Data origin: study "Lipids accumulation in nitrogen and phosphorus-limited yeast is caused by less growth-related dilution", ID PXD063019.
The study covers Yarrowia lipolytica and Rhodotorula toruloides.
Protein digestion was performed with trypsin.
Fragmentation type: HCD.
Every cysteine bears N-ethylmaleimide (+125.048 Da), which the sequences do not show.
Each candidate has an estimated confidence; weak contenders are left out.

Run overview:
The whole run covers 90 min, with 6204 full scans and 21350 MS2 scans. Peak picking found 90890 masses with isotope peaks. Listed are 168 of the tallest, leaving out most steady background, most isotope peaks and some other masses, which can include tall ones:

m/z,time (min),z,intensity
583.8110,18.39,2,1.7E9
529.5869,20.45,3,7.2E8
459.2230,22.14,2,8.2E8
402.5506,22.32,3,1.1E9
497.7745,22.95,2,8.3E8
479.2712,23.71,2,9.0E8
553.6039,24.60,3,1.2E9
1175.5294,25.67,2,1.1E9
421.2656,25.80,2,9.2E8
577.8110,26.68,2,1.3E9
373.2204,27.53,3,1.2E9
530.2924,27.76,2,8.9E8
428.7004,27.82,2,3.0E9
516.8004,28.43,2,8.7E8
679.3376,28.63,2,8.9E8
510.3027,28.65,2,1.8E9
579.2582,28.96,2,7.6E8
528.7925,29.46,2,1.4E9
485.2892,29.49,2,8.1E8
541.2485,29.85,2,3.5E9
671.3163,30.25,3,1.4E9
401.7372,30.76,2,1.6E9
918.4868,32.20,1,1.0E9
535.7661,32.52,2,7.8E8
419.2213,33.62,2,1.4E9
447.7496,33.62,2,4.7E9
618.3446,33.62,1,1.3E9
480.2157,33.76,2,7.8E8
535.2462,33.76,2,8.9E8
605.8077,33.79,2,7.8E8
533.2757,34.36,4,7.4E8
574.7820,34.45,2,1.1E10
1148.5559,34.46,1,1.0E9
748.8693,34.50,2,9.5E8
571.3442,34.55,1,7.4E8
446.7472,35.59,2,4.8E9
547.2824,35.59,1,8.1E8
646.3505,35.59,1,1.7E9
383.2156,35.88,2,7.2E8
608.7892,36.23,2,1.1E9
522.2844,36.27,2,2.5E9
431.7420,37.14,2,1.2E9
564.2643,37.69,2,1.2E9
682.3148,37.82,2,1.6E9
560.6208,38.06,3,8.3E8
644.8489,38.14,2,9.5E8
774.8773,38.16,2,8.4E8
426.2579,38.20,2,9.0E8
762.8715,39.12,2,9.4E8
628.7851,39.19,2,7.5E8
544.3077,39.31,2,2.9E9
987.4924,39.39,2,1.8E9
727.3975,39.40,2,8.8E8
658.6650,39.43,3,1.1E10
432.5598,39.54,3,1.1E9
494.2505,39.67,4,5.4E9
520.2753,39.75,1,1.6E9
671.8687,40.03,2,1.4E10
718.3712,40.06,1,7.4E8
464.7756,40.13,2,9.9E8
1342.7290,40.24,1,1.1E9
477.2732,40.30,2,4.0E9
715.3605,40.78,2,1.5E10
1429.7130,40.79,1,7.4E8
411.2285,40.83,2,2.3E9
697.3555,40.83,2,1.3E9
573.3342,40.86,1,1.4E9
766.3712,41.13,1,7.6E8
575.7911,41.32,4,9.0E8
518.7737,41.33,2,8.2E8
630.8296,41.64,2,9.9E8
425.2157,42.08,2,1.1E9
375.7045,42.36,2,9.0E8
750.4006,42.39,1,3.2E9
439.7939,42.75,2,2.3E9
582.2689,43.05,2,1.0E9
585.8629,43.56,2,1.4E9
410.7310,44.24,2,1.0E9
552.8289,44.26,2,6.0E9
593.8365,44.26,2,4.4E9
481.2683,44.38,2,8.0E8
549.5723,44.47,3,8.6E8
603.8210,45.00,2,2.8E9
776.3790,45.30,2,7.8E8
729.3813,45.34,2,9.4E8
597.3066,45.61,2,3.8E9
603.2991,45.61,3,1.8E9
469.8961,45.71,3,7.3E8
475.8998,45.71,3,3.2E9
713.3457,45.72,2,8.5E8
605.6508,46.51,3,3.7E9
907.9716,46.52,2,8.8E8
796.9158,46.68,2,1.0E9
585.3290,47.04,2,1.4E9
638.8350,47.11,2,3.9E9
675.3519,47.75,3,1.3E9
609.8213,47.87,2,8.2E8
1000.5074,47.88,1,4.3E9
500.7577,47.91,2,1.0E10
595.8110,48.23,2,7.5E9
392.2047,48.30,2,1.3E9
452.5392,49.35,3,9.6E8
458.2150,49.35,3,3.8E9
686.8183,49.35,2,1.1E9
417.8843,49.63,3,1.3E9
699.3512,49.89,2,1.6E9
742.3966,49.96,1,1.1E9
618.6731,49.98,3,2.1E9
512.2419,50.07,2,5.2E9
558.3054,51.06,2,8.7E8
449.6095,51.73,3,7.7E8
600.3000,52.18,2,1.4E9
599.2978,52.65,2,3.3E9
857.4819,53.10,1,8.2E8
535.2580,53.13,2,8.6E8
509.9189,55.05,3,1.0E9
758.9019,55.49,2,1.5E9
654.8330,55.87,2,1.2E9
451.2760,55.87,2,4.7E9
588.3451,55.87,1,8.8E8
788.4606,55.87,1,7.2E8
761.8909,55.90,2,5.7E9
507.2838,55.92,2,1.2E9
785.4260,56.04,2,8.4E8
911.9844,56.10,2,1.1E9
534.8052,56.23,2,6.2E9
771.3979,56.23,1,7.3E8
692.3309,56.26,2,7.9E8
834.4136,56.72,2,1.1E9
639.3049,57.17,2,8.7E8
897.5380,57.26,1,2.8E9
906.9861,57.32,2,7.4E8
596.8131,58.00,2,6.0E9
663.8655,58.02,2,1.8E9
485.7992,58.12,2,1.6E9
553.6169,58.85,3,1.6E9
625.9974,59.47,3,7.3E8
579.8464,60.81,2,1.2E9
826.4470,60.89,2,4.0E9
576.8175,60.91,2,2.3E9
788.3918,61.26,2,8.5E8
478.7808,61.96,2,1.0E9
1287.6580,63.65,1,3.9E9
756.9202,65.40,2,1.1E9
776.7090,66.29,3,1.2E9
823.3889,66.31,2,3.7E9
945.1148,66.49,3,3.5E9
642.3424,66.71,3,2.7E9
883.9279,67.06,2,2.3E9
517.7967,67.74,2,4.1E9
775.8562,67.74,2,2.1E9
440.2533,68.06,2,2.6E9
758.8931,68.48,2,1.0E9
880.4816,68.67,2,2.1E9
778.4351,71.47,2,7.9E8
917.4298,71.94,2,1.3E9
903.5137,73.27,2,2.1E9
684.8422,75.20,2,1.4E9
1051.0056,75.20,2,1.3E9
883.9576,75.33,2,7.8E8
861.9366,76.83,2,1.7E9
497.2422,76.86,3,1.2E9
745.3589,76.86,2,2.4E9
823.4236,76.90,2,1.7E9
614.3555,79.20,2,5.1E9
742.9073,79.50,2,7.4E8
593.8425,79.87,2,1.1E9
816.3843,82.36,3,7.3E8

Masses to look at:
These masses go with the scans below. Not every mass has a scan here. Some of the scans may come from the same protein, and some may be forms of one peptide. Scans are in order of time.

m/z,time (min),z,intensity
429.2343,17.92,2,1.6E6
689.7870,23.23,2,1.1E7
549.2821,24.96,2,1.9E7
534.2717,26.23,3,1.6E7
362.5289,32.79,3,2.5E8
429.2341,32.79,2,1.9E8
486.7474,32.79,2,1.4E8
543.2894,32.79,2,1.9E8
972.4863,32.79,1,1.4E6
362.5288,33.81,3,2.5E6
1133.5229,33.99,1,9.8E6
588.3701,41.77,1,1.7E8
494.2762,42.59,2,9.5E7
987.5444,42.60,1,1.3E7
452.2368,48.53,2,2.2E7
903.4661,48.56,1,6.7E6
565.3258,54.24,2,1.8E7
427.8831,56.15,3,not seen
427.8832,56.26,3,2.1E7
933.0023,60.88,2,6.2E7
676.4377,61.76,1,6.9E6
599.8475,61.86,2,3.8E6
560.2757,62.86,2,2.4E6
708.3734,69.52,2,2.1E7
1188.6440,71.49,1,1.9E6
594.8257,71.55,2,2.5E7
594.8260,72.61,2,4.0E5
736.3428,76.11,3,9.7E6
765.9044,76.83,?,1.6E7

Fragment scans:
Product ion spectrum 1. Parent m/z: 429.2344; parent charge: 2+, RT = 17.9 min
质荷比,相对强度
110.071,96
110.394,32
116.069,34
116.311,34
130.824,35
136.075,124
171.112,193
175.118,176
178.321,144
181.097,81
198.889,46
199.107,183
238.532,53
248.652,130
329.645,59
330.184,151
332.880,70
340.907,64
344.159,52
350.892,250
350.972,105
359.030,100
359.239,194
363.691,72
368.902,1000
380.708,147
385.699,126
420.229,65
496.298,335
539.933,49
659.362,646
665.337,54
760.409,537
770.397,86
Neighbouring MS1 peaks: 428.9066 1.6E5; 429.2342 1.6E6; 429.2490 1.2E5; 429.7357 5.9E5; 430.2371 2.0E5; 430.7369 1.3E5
Proposed peptide: PTYHALR
Estimated confidence: very high
Fragment assignments: 659.36 y5 | 760.41 y6 | 496.30 y4 | 359.24 y3 | 171.11 a2 | 199.11 b2 | 175.12 y1 | 330.18 y5 2+ | 380.71 y6 2+ | 248.65 y4 2+ | 136.08 immonium Y | 110.07 immonium H | 181.10 b2-H2O | 420.23 p-H2O 2+ | 665.34 b6-H2O | 344.16 b3-H2O

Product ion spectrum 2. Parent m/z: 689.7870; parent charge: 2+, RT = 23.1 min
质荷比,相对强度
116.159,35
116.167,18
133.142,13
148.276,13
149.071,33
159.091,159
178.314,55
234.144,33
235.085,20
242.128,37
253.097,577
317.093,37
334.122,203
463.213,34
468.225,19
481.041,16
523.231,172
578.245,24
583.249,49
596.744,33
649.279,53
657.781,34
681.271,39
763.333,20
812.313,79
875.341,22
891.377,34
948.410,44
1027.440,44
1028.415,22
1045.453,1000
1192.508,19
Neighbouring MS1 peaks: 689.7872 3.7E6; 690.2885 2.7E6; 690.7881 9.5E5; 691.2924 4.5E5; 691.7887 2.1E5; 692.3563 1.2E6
Proposed peptide: WM[Oxidation]PGGANADGGDSK
Estimated confidence: very high
Fragment assignments: 1045.45 y12 | 334.12 b2 | 523.23 y12 2+ | 159.09 immonium W | 649.28 y7 | 1027.44 y12-H2O | 948.41 y11 | 681.27 p-NH3 2+ | 463.21 y5 | 891.38 y10 | 234.14 y2 | 596.74 y13 2+ | 578.25 y6 | 1028.42 y12-NH3 | 763.33 y8 | 1192.51 y13

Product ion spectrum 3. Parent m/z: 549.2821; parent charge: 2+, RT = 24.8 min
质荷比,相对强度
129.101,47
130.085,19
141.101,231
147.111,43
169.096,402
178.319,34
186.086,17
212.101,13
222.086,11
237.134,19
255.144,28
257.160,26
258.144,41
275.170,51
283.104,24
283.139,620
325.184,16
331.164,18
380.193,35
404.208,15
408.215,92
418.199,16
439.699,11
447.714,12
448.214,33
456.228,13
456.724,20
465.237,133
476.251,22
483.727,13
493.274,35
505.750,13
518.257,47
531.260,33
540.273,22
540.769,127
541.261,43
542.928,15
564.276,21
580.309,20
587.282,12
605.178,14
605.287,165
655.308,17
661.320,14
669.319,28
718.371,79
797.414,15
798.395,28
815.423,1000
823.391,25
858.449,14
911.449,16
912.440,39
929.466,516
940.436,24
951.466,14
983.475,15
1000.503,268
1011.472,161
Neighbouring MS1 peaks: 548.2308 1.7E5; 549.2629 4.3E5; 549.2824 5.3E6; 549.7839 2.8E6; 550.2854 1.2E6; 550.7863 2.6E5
Proposed peptide: PANPLSNEQK
Estimated confidence: very high
Fragment assignments: 815.42 y7 | 283.14 b3 | 929.47 y8 | 169.10 b2 | 1000.50 y9 | 141.10 a2 | 605.29 y5 | 465.24 y8 2+ | 540.77 p-NH3 2+ | 408.22 y7 2+ | 718.37 y6 | 275.17 y2 | 518.26 y4 | 129.10 y1-H2O | 147.11 y1 | 541.26 PLSNE internal | 258.14 y2-NH3 | 912.44 y8-NH3 | 493.27 b5 | 380.19 b4 | 798.40 y7-NH3 | 669.32 PLSNEQ internal | 255.14 a3 | 257.16 y2-H2O | 823.39 b8 | 476.25 b5-NH3 | 540.27 p-H2O 2+ | 456.72 y8-NH3 2+ | 580.31 b6 | 130.09 y1-NH3 | 186.09 AN internal | 911.45 y8-H2O | 325.18 NPL internal | 797.41 y7-H2O | 404.21 y3 | 983.48 y9-NH3 | 456.23 y8-H2O 2+ | 212.10 NP internal | 587.28 y5-H2O

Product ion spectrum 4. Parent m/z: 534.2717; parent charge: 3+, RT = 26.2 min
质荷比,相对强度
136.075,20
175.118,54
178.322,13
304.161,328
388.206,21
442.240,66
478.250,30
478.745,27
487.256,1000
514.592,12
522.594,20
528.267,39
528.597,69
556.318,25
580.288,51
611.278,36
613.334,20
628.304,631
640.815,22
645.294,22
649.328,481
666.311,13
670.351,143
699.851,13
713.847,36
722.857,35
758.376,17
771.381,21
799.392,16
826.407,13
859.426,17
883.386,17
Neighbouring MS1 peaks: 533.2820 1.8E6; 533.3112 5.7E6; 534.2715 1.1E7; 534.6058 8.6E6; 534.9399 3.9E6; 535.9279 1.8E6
Proposed peptide: RLGDADPTLSRDER
Estimated confidence: very high
Fragment assignments: 487.26 y8 2+ | 628.30 b6 | 649.33 b12 2+ | 304.16 y2 | 670.35 PTLSRD internal | 528.60 p-NH3 3+ | 442.24 b4 | 175.12 y1 | 580.29 y10 2+ | 528.27 p-H2O 3+ | 611.28 b6-NH3 | 713.85 b13 2+ | 722.86 y13 2+ | 478.25 y8-H2O 2+ | 478.75 y8-NH3 2+ | 640.82 b12-NH3 2+ | 645.29 y5-NH3 | 388.21 y6 2+ | 859.43 y7-NH3 | 758.38 y6-NH3 | 666.31 y12 2+ | 826.41 b8

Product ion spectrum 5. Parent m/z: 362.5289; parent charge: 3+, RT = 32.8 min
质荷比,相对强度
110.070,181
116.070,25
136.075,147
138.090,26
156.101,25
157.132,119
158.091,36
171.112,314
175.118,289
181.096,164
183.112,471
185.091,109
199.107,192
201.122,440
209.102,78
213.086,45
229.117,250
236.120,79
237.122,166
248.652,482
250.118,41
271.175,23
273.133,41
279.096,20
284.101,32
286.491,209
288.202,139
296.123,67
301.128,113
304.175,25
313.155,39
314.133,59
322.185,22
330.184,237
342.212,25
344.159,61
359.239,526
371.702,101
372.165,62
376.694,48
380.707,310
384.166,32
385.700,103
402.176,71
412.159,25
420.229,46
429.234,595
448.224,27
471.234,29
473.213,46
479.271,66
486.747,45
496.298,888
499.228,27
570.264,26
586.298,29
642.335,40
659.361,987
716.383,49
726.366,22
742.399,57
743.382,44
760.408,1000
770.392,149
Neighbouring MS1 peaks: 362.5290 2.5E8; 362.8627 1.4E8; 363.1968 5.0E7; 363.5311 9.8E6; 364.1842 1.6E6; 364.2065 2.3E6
Against scan 1, the neutral mass is about 228.11 Da heavier. The peaks in common include scan 1's y1, y3, y4, y4 2+, y5, y5 2+, y6 and y6 2+.
Proposed peptide: LDPTYHALR
Estimated confidence: very high
Fragment assignments: 760.41 y6 | 659.36 y5 | 496.30 y4 | 429.23 y7 2+ | 359.24 y3 | 248.65 y4 2+ | 201.12 a2 | 171.11 PT-CO internal | 380.71 y6 2+ | 175.12 y1 | 229.12 b2 | 330.18 y5 2+ | 286.49 y7 3+ | 199.11 PT internal | 110.07 immonium H | 181.10 PT-H2O internal | 136.08 immonium Y | 288.20 y2 | 301.13 YH internal | 185.09 DP-CO internal | 371.70 y6-H2O 2+ | 209.10 HA internal | 402.18 TYH internal | 296.12 DPT-H2O internal | 479.27 y4-NH3 | 372.17 YHA internal | 314.13 DPT internal | 742.40 y6-H2O | 473.21 TYHA internal | 420.23 y7-H2O 2+ | 213.09 DP internal | 486.75 y8 2+ | 743.38 y6-NH3 | 273.13 YH-CO internal | 642.34 y5-NH3 | 158.09 y1-NH3 | 384.17 TYH-H2O internal | 499.23 PTYH internal | 570.26 PTYHA internal | 342.21 y3-NH3 | 271.18 y2-NH3 | 322.19 HAL internal

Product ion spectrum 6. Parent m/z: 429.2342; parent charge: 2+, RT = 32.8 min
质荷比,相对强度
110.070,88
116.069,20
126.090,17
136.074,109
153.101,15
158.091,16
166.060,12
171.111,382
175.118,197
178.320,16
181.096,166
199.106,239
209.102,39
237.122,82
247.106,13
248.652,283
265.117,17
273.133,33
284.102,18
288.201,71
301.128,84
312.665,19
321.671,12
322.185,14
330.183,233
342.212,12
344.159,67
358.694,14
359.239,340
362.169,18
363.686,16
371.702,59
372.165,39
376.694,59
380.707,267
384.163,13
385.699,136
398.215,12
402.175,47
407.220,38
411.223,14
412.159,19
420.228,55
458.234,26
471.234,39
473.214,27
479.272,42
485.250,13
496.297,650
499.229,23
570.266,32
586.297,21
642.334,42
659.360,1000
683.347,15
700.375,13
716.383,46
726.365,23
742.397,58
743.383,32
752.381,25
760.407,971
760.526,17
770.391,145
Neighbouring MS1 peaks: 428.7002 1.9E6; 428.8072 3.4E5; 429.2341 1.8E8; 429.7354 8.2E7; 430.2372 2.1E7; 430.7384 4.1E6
The same precursor as scan 1, but 15 min later. Shared peaks include scan 1's y1, y3, y4, y4 2+, y5, y5 2+, y6 and y6 2+.
Proposed peptide: PTYHALR
Estimated confidence: very high
Fragment assignments: 659.36 y5 | 760.41 y6 | 496.30 y4 | 171.11 a2 | 359.24 y3 | 248.65 y4 2+ | 380.71 y6 2+ | 199.11 b2 | 330.18 y5 2+ | 175.12 y1 | 181.10 b2-H2O | 136.07 immonium Y | 110.07 immonium H | 301.13 YH internal | 237.12 TY-CO internal | 288.20 y2 | 344.16 b3-H2O | 371.70 y6-H2O 2+ | 742.40 y6-H2O | 420.23 p-H2O 2+ | 402.18 TYH internal | 479.27 y4-NH3 | 642.33 y5-NH3 | 471.23 a4 | 372.17 YHA internal | 209.10 HA internal | 273.13 YH-CO internal | 570.27 b5 | 743.38 y6-NH3 | 473.21 TYHA internal | 499.23 b4 | 362.17 b3 | 265.12 TY internal | 158.09 y1-NH3 | 683.35 b6 | 322.19 HAL internal | 485.25 YHAL internal | 247.11 TY-H2O internal | 384.16 TYH-H2O internal | 321.67 y5-NH3 2+ | 342.21 y3-NH3

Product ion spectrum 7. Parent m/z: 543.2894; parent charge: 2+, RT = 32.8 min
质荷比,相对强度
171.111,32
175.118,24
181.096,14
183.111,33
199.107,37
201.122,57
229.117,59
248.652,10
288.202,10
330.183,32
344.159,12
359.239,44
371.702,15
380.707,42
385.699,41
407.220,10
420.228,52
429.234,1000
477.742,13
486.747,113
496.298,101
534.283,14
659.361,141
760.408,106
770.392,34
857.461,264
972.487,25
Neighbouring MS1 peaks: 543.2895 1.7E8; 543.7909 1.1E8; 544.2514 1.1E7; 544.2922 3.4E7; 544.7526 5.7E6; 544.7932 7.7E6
Same neutral mass as scan 5, at another charge and at about the same time. Recurring here: scan 5's y4, y4 2+, y5, y5 2+, y6, y6 2+, y7 2+ and y8 2+.
Proposed peptide: LDPTYHALR
Estimated confidence: very high
Fragment assignments: 429.23 y7 2+ | 857.46 y7 | 659.36 y5 | 486.75 y8 2+ | 760.41 y6 | 496.30 y4 | 229.12 b2 | 201.12 a2 | 420.23 y7-H2O 2+ | 359.24 y3 | 380.71 y6 2+ | 199.11 PT internal | 171.11 PT-CO internal | 330.18 y5 2+ | 972.49 y8 | 175.12 y1 | 371.70 y6-H2O 2+ | 534.28 p-H2O 2+ | 181.10 PT-H2O internal | 477.74 y8-H2O 2+ | 248.65 y4 2+ | 288.20 y2

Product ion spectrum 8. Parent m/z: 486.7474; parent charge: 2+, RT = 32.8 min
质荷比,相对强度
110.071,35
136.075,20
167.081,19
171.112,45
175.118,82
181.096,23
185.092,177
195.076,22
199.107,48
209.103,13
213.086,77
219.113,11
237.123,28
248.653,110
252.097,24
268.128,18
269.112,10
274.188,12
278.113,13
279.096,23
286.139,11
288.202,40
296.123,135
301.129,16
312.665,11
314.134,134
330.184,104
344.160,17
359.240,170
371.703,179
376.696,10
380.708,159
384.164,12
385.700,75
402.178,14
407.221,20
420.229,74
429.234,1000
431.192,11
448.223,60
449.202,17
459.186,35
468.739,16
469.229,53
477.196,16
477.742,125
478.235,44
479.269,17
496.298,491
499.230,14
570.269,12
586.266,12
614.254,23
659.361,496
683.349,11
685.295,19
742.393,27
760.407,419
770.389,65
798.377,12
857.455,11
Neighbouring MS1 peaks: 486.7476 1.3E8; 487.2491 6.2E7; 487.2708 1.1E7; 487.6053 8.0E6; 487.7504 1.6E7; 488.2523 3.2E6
Compared with scan 7, the neutral mass is about 113.08 Da lighter. The two peak together, so the shorter may have broken off the longer in the ion source. Recurring here: scan 7's y4, y4 2+, y5, y5 2+, y6, y6 2+, y7 and y7 2+.
Proposed peptide: DPTYHALR
Estimated confidence: very high
Fragment assignments: 429.23 y7 2+ | 659.36 y5 | 496.30 y4 | 760.41 y6 | 371.70 y6-H2O 2+ | 185.09 a2 | 359.24 y3 | 380.71 y6 2+ | 296.12 b3-H2O | 314.13 b3 | 477.74 p-H2O 2+ | 248.65 y4 2+ | 330.18 y5 2+ | 175.12 y1 | 213.09 b2 | 420.23 y7-H2O 2+ | 199.11 PT internal | 171.11 PT-CO internal | 478.24 p-NH3 2+ | 288.20 y2 | 110.07 immonium H | 459.19 b4-H2O | 742.39 y6-H2O | 614.25 b5 | 181.10 PT-H2O internal | 195.08 b2-H2O | 136.08 immonium Y | 685.30 b6 | 479.27 y4-NH3 | 449.20 a4 | 301.13 YH internal | 477.20 b4 | 499.23 PTYH internal | 402.18 TYH internal | 209.10 HA internal | 570.27 PTYHA internal | 384.16 TYH-H2O internal | 798.38 b7 | 683.35 PTYHAL internal | 857.46 y7 | 286.14 a3

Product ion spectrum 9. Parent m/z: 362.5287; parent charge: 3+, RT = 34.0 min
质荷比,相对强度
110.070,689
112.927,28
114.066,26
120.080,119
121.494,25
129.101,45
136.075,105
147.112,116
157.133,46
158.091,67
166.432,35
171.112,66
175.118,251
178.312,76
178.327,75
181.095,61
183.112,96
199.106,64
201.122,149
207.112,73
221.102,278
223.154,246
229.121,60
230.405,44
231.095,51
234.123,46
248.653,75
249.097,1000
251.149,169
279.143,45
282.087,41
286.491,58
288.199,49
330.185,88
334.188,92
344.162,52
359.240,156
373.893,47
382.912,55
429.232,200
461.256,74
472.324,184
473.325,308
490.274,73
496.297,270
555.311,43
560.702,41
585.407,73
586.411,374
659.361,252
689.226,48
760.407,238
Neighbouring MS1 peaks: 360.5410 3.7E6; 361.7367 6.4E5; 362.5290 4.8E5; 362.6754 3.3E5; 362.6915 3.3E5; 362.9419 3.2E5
The same neutral mass as scan 7, at another charge. Shared peaks include scan 7's y2, y3, y4, y4 2+, y5, y5 2+, y6 and y7 2+.
Proposed peptide: LDPTYHALR
Estimated confidence: very high
Fragment assignments: 110.07 immonium H | 496.30 y4 | 659.36 y5 | 175.12 y1 | 760.41 y6 | 429.23 y7 2+ | 359.24 y3 | 201.12 a2 | 136.08 immonium Y | 330.19 y5 2+ | 248.65 y4 2+ | 158.09 y1-NH3 | 229.12 b2 | 286.49 y7 3+ | 288.20 y2

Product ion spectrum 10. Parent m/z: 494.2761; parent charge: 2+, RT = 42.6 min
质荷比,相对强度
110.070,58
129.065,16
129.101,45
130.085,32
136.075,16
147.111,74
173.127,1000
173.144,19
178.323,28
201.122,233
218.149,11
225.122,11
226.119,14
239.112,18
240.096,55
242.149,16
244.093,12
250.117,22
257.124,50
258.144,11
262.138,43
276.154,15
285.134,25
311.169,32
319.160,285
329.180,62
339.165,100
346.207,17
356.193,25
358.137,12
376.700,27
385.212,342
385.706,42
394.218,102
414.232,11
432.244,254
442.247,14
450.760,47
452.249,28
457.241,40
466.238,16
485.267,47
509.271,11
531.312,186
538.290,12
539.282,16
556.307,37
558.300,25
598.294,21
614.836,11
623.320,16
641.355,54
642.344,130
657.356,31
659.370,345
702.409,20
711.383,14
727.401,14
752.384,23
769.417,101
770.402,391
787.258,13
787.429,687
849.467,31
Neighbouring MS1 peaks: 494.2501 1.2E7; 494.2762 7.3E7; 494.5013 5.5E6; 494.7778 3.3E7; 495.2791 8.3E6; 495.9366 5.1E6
Proposed peptide: SLQQVLGDK
Estimated confidence: very high
Fragment assignments: 173.13 a2 | 787.43 y7 | 770.40 y7-NH3 | 659.37 y6 | 385.21 y7-H2O 2+ | 319.16 y3 | 432.24 y4 | 201.12 b2 | 531.31 y5 | 642.34 y6-NH3 | 394.22 y7 2+ | 769.42 y7-H2O | 147.11 y1 | 329.18 b3 | 641.36 y6-H2O | 257.12 QQ internal | 485.27 p-H2O 2+ | 450.76 y8 2+ | 129.10 y1-H2O | 262.14 y2 | 385.71 y7-NH3 2+ | 457.24 b4 | 556.31 b5 | 130.09 y1-NH3 | 311.17 b3-H2O | 356.19 QQV internal | 539.28 b5-NH3 | 242.15 LQ internal | 442.25 y8-NH3 2+ | 414.23 y4-H2O

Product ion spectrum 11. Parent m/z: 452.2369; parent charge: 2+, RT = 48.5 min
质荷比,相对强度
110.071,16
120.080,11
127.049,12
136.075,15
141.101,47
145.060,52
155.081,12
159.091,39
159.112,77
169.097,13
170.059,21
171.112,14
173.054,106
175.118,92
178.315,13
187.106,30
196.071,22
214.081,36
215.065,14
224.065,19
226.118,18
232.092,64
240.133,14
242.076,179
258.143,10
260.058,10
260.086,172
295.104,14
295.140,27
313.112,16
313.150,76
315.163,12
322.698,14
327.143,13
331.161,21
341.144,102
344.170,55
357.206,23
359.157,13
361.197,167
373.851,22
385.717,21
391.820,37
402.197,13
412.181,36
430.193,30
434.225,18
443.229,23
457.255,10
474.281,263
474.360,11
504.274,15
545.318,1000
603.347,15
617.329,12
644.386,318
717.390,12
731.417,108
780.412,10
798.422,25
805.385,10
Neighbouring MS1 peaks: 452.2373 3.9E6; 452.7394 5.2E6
Proposed peptide: DGSVAIWR
Estimated confidence: very high
Fragment assignments: 545.32 y4 | 644.39 y5 | 474.28 y3 | 242.08 b3-H2O | 260.09 b3 | 361.20 y2 | 731.42 y6 | 173.05 b2 | 341.14 b4-H2O | 175.12 y1 | 159.11 SV-CO internal | 232.09 a3 | 344.17 y2-NH3 | 145.06 a2 | 159.09 immonium W | 412.18 b5-H2O | 430.19 b5 | 187.11 SV internal | 357.21 y6-H2O 2+ | 443.23 p-H2O 2+ | 331.16 a4 | 385.72 y7-H2O 2+ | 322.70 y5 2+ | 240.13 SVA-H2O internal | 171.11 VA internal | 402.20 a5 | 359.16 b4 | 169.10 SV-H2O internal | 315.16 GSVA internal | 457.26 y3-NH3 | 258.14 SVA internal

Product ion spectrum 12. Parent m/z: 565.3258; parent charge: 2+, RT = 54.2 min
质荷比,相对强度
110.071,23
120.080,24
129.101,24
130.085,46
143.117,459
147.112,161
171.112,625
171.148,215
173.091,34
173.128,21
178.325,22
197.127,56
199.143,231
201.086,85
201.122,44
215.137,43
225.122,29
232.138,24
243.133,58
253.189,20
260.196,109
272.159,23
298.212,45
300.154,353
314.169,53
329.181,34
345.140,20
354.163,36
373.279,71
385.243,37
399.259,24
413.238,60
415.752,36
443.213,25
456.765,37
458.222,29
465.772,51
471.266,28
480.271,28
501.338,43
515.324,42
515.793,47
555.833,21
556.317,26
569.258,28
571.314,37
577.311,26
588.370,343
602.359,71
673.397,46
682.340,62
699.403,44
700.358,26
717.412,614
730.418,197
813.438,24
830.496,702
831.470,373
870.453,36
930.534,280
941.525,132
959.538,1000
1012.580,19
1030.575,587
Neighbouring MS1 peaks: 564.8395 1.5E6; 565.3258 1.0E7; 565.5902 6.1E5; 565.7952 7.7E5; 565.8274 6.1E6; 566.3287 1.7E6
Proposed peptide: VAELESQLLK
Estimated confidence: very high
Fragment assignments: 959.54 y8 | 830.50 y7 | 171.11 b2 | 717.41 y6 | 1030.58 y9 | 143.12 a2 | 300.15 b3 | 588.37 y5 | 147.11 y1 | 941.53 y8-H2O | 260.20 y2 | 201.09 AE internal | 373.28 y3 | 413.24 b4 | 243.13 EL internal | 314.17 AEL internal | 515.79 y9 2+ | 130.09 y1-NH3 | 699.40 y6-H2O | 215.14 EL-CO internal | 501.34 y4 | 385.24 a4 | 870.45 b8 | 415.75 y7 2+ | 329.18 SQL internal | 173.09 AE-CO internal | 225.12 EL-H2O internal | 458.22 LESQ internal | 480.27 y8 2+ | 471.27 y8-H2O 2+ | 556.32 p-H2O 2+ | 443.21 AELE internal | 129.10 y1-H2O | 272.16 a3 | 345.14 ESQ internal
Looks chimeric with: VVVTGASGLLGR [z=2] - 199.14 b2 | 232.14 y2 | 298.21 b3 | 399.26 b4 | 515.32 y5 | 602.36 y6 | 673.40 y7 | 730.42 y8 | 831.47 y9 | 930.53 y10

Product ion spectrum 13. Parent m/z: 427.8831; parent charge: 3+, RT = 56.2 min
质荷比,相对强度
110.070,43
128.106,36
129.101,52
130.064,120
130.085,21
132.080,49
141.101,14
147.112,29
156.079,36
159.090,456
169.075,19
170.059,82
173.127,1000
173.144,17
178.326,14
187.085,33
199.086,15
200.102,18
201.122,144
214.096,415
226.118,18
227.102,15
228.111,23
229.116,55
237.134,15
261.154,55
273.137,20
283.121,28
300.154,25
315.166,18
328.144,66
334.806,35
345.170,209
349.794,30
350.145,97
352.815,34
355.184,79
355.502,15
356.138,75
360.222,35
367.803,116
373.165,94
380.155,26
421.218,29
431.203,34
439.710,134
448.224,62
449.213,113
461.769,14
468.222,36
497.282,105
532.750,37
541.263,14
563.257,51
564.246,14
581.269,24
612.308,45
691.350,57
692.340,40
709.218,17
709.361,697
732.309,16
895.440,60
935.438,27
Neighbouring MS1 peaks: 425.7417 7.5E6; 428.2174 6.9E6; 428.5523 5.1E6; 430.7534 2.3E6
Proposed peptide: SLWWPDHVNK
Estimated confidence: very high
Fragment assignments: 173.13 a2 | 709.36 y6 | 159.09 immonium W | 345.17 WW-CO internal | 201.12 b2 | 439.71 y7-NH3 2+ | 449.21 PDHV internal | 497.28 y4 | 350.15 PDH internal | 373.17 WW internal | 355.18 y6 2+ | 448.22 y7 2+ | 895.44 y7 | 691.35 y6-H2O | 261.15 y2 | 129.10 y1-H2O | 563.26 PDHVN internal | 612.31 y5 | 110.07 immonium H | 692.34 y6-NH3 | 532.75 y8-NH3 2+ | 360.22 y3 | 147.11 y1 | 130.09 y1-NH3 | 237.13 HV internal | 541.26 y8 2+

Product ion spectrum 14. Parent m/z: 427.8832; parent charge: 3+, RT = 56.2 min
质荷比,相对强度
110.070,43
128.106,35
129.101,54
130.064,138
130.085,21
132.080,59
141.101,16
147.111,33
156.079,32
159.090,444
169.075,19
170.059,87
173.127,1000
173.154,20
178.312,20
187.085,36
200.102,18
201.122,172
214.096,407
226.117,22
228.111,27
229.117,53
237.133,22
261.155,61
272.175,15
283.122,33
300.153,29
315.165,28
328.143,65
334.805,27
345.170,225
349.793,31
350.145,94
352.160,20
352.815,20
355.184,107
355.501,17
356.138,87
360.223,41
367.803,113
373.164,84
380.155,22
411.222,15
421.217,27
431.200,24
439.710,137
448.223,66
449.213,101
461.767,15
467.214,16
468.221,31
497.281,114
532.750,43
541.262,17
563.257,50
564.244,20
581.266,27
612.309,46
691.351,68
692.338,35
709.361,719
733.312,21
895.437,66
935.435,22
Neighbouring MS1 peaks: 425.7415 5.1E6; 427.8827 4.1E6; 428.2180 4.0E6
The same precursor as scan 13 and at about the same time. The peaks in common include scan 13's y3, y4, y5, y6, y6 2+, y7, y7 2+ and y8 2+.
Proposed peptide: SLWWPDHVNK
Estimated confidence: very high
Fragment assignments: 173.13 a2 | 709.36 y6 | 159.09 immonium W | 345.17 WW-CO internal | 201.12 b2 | 439.71 y7-NH3 2+ | 497.28 y4 | 355.18 y6 2+ | 449.21 PDHV internal | 350.15 PDH internal | 373.16 WW internal | 691.35 y6-H2O | 448.22 y7 2+ | 895.44 y7 | 261.16 y2 | 129.10 y1-H2O | 563.26 PDHVN internal | 612.31 y5 | 532.75 y8-NH3 2+ | 110.07 immonium H | 360.22 y3 | 692.34 y6-NH3 | 147.11 y1 | 237.13 HV internal | 130.09 y1-NH3 | 352.16 DHV internal | 541.26 y8 2+

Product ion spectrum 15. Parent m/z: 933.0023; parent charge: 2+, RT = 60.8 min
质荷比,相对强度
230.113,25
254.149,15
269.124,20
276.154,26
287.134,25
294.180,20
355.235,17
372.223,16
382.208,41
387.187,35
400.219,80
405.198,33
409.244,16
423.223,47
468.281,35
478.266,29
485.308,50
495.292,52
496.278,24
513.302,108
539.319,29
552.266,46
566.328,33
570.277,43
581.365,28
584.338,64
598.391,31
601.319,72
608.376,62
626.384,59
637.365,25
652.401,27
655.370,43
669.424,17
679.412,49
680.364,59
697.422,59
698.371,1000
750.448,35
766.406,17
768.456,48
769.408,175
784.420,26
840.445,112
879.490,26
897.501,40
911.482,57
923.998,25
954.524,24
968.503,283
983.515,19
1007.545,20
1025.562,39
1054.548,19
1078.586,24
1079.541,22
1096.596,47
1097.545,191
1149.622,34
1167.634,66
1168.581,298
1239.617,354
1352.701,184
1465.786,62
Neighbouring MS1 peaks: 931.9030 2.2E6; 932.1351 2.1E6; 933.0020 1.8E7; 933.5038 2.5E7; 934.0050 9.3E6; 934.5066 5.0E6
Proposed peptide: LGTQLLAAEGAAAPPVEEK
Estimated confidence: very high
Fragment assignments: 698.37 y6 | 1239.62 y13 | 1168.58 y12 | 968.50 y10 | 1097.55 y11 | 1352.70 y14 | 769.41 y7 | 840.45 y8 | 513.30 b5 | 400.22 b4 | 601.32 y5 | 1167.63 b13 | 608.38 b6-H2O | 1465.79 y15 | 626.38 b6 | 697.42 b7 | 680.36 y6-H2O | 911.48 y9 | 495.29 b5-H2O | 485.31 a5 | 679.41 b7-H2O | 768.46 b8 | 1096.60 b12 | 423.22 PPVE internal | 552.27 PPVEE internal | 382.21 b4-H2O | 897.50 b9 | 1025.56 b11 | 387.19 y3-H2O | 750.45 b8-H2O | 1149.62 b13-H2O | 405.20 y3 | 598.39 a6 | 879.49 b9-H2O | 276.15 y2 | 287.13 GTQ internal | 230.11 TQ internal | 924.00 p-H2O 2+ | 1078.59 b12-H2O | 496.28 b5-NH3 | 954.52 b10 | 1079.54 y11-H2O | 269.12 GTQ-H2O internal | 1007.55 b11-H2O | 294.18 PPV internal | 669.42 a7 | 355.24 QLL internal | 372.22 a4 | 254.15 b3-H2O

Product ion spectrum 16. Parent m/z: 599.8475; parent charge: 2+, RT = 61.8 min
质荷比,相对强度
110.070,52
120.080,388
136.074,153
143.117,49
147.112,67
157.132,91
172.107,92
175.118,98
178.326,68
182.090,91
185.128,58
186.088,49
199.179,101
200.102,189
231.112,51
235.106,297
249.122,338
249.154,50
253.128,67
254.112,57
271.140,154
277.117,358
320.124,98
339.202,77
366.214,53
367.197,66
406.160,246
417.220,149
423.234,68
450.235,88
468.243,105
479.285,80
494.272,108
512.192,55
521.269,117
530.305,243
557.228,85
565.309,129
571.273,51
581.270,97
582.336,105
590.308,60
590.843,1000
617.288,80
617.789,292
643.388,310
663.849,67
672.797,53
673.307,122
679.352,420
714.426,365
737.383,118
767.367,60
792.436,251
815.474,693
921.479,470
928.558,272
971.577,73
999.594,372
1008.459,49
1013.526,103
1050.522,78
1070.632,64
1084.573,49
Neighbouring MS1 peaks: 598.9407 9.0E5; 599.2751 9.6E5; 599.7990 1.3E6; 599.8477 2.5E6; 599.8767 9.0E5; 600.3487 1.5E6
Proposed peptide: QAALTALLNQR
Estimated confidence: very high
Fragment assignments: 590.84 p-H2O 2+ | 815.47 y7 | 999.59 y9 | 714.43 y6 | 643.39 y5 | 928.56 y8 | 530.31 y4 | 200.10 b2 | 271.14 b3 | 417.22 y3 | 468.24 b5-NH3 | 175.12 y1 | 172.11 a2 | 157.13 AL-CO internal | 182.09 b2-H2O | 253.13 b3-H2O | 367.20 b4-NH3 | 1070.63 y10 | 185.13 AL internal | 254.11 b3-NH3 | 366.21 b4-H2O

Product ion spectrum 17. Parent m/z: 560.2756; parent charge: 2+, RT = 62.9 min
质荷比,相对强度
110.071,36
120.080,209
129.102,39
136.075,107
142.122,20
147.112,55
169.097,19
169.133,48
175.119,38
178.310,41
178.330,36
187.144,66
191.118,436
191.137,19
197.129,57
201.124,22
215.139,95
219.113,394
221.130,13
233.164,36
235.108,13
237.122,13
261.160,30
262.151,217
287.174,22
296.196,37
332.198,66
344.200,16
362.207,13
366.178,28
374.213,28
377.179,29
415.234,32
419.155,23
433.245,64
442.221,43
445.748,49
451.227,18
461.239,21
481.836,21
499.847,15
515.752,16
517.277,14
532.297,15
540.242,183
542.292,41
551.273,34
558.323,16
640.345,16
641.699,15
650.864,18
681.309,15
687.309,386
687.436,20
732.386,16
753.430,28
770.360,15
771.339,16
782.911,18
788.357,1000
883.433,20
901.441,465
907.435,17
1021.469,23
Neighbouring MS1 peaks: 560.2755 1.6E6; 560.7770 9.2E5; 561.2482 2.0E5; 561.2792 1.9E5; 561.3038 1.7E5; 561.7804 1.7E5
Proposed peptide: AFITFYDSR
Estimated confidence: very high
Fragment assignments: 788.36 y6 | 901.44 y7 | 191.12 a2 | 219.11 b2 | 687.31 y5 | 262.15 y2 | 120.08 immonium F | 540.24 y4 | 136.08 immonium Y | 215.14 IT internal | 332.20 b3 | 187.14 IT-CO internal | 433.25 b4 | 197.13 IT-H2O internal | 442.22 y7-H2O 2+ | 175.12 y1 | 233.16 FI-CO internal | 551.27 p-H2O 2+ | 415.23 b4-H2O | 261.16 FI internal | 377.18 y3 | 883.43 y7-H2O | 451.23 y7 2+ | 515.75 y8-H2O 2+ | 362.21 FIT internal

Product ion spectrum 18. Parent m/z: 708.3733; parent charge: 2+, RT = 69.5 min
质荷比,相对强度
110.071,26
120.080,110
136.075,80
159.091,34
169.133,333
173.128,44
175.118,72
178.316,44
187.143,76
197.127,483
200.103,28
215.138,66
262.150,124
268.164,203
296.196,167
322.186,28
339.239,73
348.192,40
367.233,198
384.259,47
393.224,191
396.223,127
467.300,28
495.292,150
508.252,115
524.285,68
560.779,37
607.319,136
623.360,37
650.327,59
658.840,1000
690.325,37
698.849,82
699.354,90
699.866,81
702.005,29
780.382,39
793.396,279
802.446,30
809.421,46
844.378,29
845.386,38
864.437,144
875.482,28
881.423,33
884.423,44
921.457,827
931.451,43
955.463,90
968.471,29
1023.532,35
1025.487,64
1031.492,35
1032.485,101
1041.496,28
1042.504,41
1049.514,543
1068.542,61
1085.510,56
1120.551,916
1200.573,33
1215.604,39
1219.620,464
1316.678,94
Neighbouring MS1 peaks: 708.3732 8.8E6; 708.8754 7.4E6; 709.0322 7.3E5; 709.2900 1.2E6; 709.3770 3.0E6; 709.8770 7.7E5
Proposed peptide: VPVAQGAWVDAFR
Estimated confidence: very high
Fragment assignments: 658.84 y12 2+ | 1120.55 y10 | 921.46 y8 | 1049.51 y9 | 197.13 b2 | 1219.62 y11 | 169.13 a2 | 793.40 y6 | 268.16 PVA internal | 367.23 b4 | 393.22 y3 | 296.20 b3 | 495.29 b5 | 864.44 y7 | 607.32 y5 | 396.22 PVAQ internal | 508.25 y4 | 120.08 immonium F | 1032.49 y9-NH3 | 1316.68 y12 | 699.87 p-NH3 2+ | 339.24 a4 | 175.12 y1 | 524.29 PVAQGA internal | 650.33 y12-NH3 2+ | 809.42 b8 | 560.78 y10 2+ | 1023.53 b10 | 159.09 immonium W | 467.30 a5 | 200.10 AQ internal | 322.19 y2

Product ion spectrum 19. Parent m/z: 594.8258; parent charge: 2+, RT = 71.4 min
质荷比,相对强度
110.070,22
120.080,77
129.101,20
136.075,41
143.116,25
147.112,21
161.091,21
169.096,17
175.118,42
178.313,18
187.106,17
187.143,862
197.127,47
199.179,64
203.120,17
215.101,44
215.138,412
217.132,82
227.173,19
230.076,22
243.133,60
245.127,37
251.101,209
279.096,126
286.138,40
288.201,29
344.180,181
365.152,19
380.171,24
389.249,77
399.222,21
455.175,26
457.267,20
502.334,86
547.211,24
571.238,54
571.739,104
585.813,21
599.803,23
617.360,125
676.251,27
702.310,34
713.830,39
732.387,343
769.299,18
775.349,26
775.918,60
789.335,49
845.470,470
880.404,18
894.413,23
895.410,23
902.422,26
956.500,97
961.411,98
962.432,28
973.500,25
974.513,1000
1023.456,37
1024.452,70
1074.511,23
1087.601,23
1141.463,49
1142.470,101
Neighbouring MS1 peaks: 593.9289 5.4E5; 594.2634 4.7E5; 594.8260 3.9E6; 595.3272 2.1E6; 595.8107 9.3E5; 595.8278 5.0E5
Proposed peptide: TLELDDLTLR
Estimated confidence: very high
Fragment assignments: 974.51 y8 | 187.14 a2 | 845.47 y7 | 215.14 b2 | 732.39 y6 | 344.18 b3 | 617.36 y5 | 956.50 y8-H2O | 502.33 y4 | 389.25 y3 | 243.13 LE internal | 197.13 b2-H2O | 175.12 y1 | 288.20 y2 | 1087.60 y9 | 457.27 b4

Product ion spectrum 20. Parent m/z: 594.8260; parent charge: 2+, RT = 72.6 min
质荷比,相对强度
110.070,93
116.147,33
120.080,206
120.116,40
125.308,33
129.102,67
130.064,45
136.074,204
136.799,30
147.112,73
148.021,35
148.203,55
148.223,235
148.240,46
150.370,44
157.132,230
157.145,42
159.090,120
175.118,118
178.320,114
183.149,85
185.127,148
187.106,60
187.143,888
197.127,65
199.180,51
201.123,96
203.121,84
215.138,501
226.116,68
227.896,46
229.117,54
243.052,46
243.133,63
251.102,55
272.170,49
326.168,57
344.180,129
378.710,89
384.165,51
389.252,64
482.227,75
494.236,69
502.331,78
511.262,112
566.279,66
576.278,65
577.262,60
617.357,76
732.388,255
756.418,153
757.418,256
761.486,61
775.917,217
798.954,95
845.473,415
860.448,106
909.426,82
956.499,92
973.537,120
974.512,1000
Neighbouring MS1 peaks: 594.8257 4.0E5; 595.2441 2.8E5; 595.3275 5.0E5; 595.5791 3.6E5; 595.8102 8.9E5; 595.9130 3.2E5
Same precursor as scan 19. Shared peaks include scan 19's b3, y1, y3, y4, y5, y6, y7 and y8.
Proposed peptide: TLELDDLTLR
Estimated confidence: very high
Fragment assignments: 974.51 y8 | 187.14 a2 | 215.14 b2 | 845.47 y7 | 732.39 y6 | 344.18 b3 | 175.12 y1 | 201.12 LD-CO internal | 956.50 y8-H2O | 502.33 y4 | 617.36 y5 | 197.13 b2-H2O | 389.25 y3 | 243.13 LE internal | 326.17 b3-H2O | 229.12 LD internal

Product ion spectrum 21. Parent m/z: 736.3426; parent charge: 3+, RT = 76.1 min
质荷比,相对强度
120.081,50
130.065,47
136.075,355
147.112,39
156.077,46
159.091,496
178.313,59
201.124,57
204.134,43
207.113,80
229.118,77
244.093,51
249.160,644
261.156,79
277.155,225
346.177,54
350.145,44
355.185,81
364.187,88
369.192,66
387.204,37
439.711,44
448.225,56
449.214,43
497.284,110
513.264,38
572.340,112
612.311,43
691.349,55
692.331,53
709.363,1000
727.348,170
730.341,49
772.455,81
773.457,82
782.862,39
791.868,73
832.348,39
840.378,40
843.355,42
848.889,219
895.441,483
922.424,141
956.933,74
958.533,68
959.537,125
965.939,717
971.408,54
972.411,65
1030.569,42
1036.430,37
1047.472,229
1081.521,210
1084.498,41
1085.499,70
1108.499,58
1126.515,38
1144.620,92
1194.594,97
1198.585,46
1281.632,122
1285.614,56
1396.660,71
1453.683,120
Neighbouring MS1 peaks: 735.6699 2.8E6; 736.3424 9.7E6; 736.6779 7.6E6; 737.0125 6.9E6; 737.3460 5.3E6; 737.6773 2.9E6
Compared with scan 14, the neutral mass is about 925.38 Da heavier. Recurring here: scan 14's y1, y2, y4, y5, y6, y6 2+, y7 and y7 2+. Shifted by that mass: that scan's b2 to 1126.52 (b10 here).
Proposed peptide: IYSFNEGN[Deamidated]SLWWPDHVNK
Estimated confidence: very high
Fragment assignments: 709.36 y6 | 965.94 y16 2+ | 249.16 a2 | 159.09 immonium W | 895.44 y7 | 136.08 immonium Y | 1047.47 y17 2+ | 277.16 b2 | 848.89 y14 2+ | 1081.52 y8 | 727.35 y12 2+ | 922.42 y15 2+ | 1281.63 y10 | 1453.68 y12 | 497.28 y4 | 1194.59 y9 | 364.19 b3 | 355.19 y6 2+ | 261.16 y2 | 956.93 y16-H2O 2+ | 791.87 y13 2+ | 1396.66 y11 | 369.19 SLW-H2O internal | 1108.50 b10-H2O | 201.12 SL internal | 448.23 y7 2+ | 691.35 y6-H2O | 346.18 b3-H2O | 692.33 y6-NH3 | 244.09 NE internal | 120.08 immonium F | 730.34 p-H2O 3+ | 350.15 PDH internal | 439.71 y7-NH3 2+ | 449.21 PDHV internal | 612.31 y5 | 840.38 y14-NH3 2+ | 147.11 y1 | 782.86 y13-H2O 2+ | 1126.52 b10 | 387.20 SLW internal

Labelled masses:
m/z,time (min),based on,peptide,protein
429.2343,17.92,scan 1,PTYHALR,Acetyl-CoA carboxylase (A0A0K3C6V6)
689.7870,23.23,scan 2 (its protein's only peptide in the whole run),WM[Oxidation]PGGANADGGDSK,sterol 22-desaturase (A0A2S9ZWG3) (rests on one peptide)
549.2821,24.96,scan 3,PANPLSNEQK,Acetyl-CoA carboxylase (A0A0K3C6V6)
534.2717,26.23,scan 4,RLGDADPTLSRDER,Acetyl-CoA carboxylase (A0A0K3C6V6)
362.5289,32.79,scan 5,LDPTYHALR,Acetyl-CoA carboxylase (A0A0K3C6V6)
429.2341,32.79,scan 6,PTYHALR,Acetyl-CoA carboxylase (A0A0K3C6V6)
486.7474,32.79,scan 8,DPTYHALR,Acetyl-CoA carboxylase (A0A0K3C6V6)
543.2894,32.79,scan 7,LDPTYHALR,Acetyl-CoA carboxylase (A0A0K3C6V6)
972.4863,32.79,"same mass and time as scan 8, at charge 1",DPTYHALR,Acetyl-CoA carboxylase (A0A0K3C6V6)
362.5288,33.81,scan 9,LDPTYHALR,Acetyl-CoA carboxylase (A0A0K3C6V6)
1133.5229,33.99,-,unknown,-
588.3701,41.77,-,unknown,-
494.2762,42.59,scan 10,SLQQVLGDK,Acetyl-CoA carboxylase (A0A0K3C6V6)
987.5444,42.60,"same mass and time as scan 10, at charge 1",SLQQVLGDK,Acetyl-CoA carboxylase (A0A0K3C6V6)
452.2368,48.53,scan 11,DGSVAIWR,BY PROTMAP: gi|472581160|gb|EMS18909.1| nuclear pore complex protein Nup214 [Rhodosporidium toruloides NP11] gi|647402806|emb|CDR49007.1| RHTO0S22e01134g1_1 [Rhodosporidium toruloides] (A0A0K3CN15)
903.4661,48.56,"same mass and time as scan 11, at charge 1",DGSVAIWR,BY PROTMAP: gi|472581160|gb|EMS18909.1| nuclear pore complex protein Nup214 [Rhodosporidium toruloides NP11] gi|647402806|emb|CDR49007.1| RHTO0S22e01134g1_1 [Rhodosporidium toruloides] (A0A0K3CN15)
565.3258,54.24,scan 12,VAELESQLLK,BY PROTMAP: gi|472581160|gb|EMS18909.1| nuclear pore complex protein Nup214 [Rhodosporidium toruloides NP11] gi|647402806|emb|CDR49007.1| RHTO0S22e01134g1_1 [Rhodosporidium toruloides] (A0A0K3CN15)
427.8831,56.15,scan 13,SLWWPDHVNK,"Fructose-1,6-bisphosphatase (A0A0K3CLG1)"
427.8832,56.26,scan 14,SLWWPDHVNK,"Fructose-1,6-bisphosphatase (A0A0K3CLG1)"
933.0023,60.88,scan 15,LGTQLLAAEGAAAPPVEEK,BY PROTMAP: gi|472581160|gb|EMS18909.1| nuclear pore complex protein Nup214 [Rhodosporidium toruloides NP11] gi|647402806|emb|CDR49007.1| RHTO0S22e01134g1_1 [Rhodosporidium toruloides] (A0A0K3CN15)
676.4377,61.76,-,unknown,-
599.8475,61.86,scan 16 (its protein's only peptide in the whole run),QAALTALLNQR,BY PROTMAP: gi|342319784|gb|EGU11730.1| Vitellogenin [Rhodotorula glutinis ATCC 204091] (A0A0K3CBZ6) (rests on one peptide)
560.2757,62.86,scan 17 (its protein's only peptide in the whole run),AFITFYDSR,BY PROTMAP: gi|472582406|gb|EMS20092.1| RNA recognition motif domain containing protein [Rhodosporidium toruloides NP11] gi|647402466|emb|CDR48722.1| RHTO0S19e03246g1_1 [Rhodosporidium toruloides] (A0A0K3CQ26) (rests on one peptide)
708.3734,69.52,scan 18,VPVAQGAWVDAFR,Exportin-T (A0A0K3CQM6)
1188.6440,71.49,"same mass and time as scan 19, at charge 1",TLELDDLTLR,BY PROTMAP: gi|472581160|gb|EMS18909.1| nuclear pore complex protein Nup214 [Rhodosporidium toruloides NP11] gi|647402806|emb|CDR49007.1| RHTO0S22e01134g1_1 [Rhodosporidium toruloides] (A0A0K3CN15)
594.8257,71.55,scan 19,TLELDDLTLR,BY PROTMAP: gi|472581160|gb|EMS18909.1| nuclear pore complex protein Nup214 [Rhodosporidium toruloides NP11] gi|647402806|emb|CDR49007.1| RHTO0S22e01134g1_1 [Rhodosporidium toruloides] (A0A0K3CN15)
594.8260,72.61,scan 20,TLELDDLTLR,BY PROTMAP: gi|472581160|gb|EMS18909.1| nuclear pore complex protein Nup214 [Rhodosporidium toruloides NP11] gi|647402806|emb|CDR49007.1| RHTO0S22e01134g1_1 [Rhodosporidium toruloides] (A0A0K3CN15)
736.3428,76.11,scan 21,IYSFNEGN[Deamidated]SLWWPDHVNK,"Fructose-1,6-bisphosphatase (A0A0K3CLG1)"
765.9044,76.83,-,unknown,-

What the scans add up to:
- Scans 1, 3, 4, 5, 6, 7, 8, 9 and 10: 6 peptides of Acetyl-CoA carboxylase (FGENESH: predicted gene_1.238, A0A0K3C6V6). These scans cover residues 1909-1918, 2049-2057, 2140-2153 and 2214-2222 of its 2233 residues.
- Scans 11, 12, 15, 19 and 20: 4 peptides of BY PROTMAP: gi|472581160|gb|EMS18909.1| nuclear pore complex protein Nup214 [Rhodosporidium toruloides NP11] gi|647402806|emb|CDR49007.1| RHTO0S22e01134g1_1 [Rhodosporidium toruloides] (FGENESH: predicted gene_15.166, A0A0K3CN15). These scans cover residues 115-122, 1444-1462, 1551-1560 and 1658-1667 of its 2160 residues.
- Scans 13, 14 and 21: 2 peptides of Fructose-1,6-bisphosphatase (FGENESH: predicted gene_7.297, A0A0K3CLG1). These scans cover residues 214-231 of its 339 residues.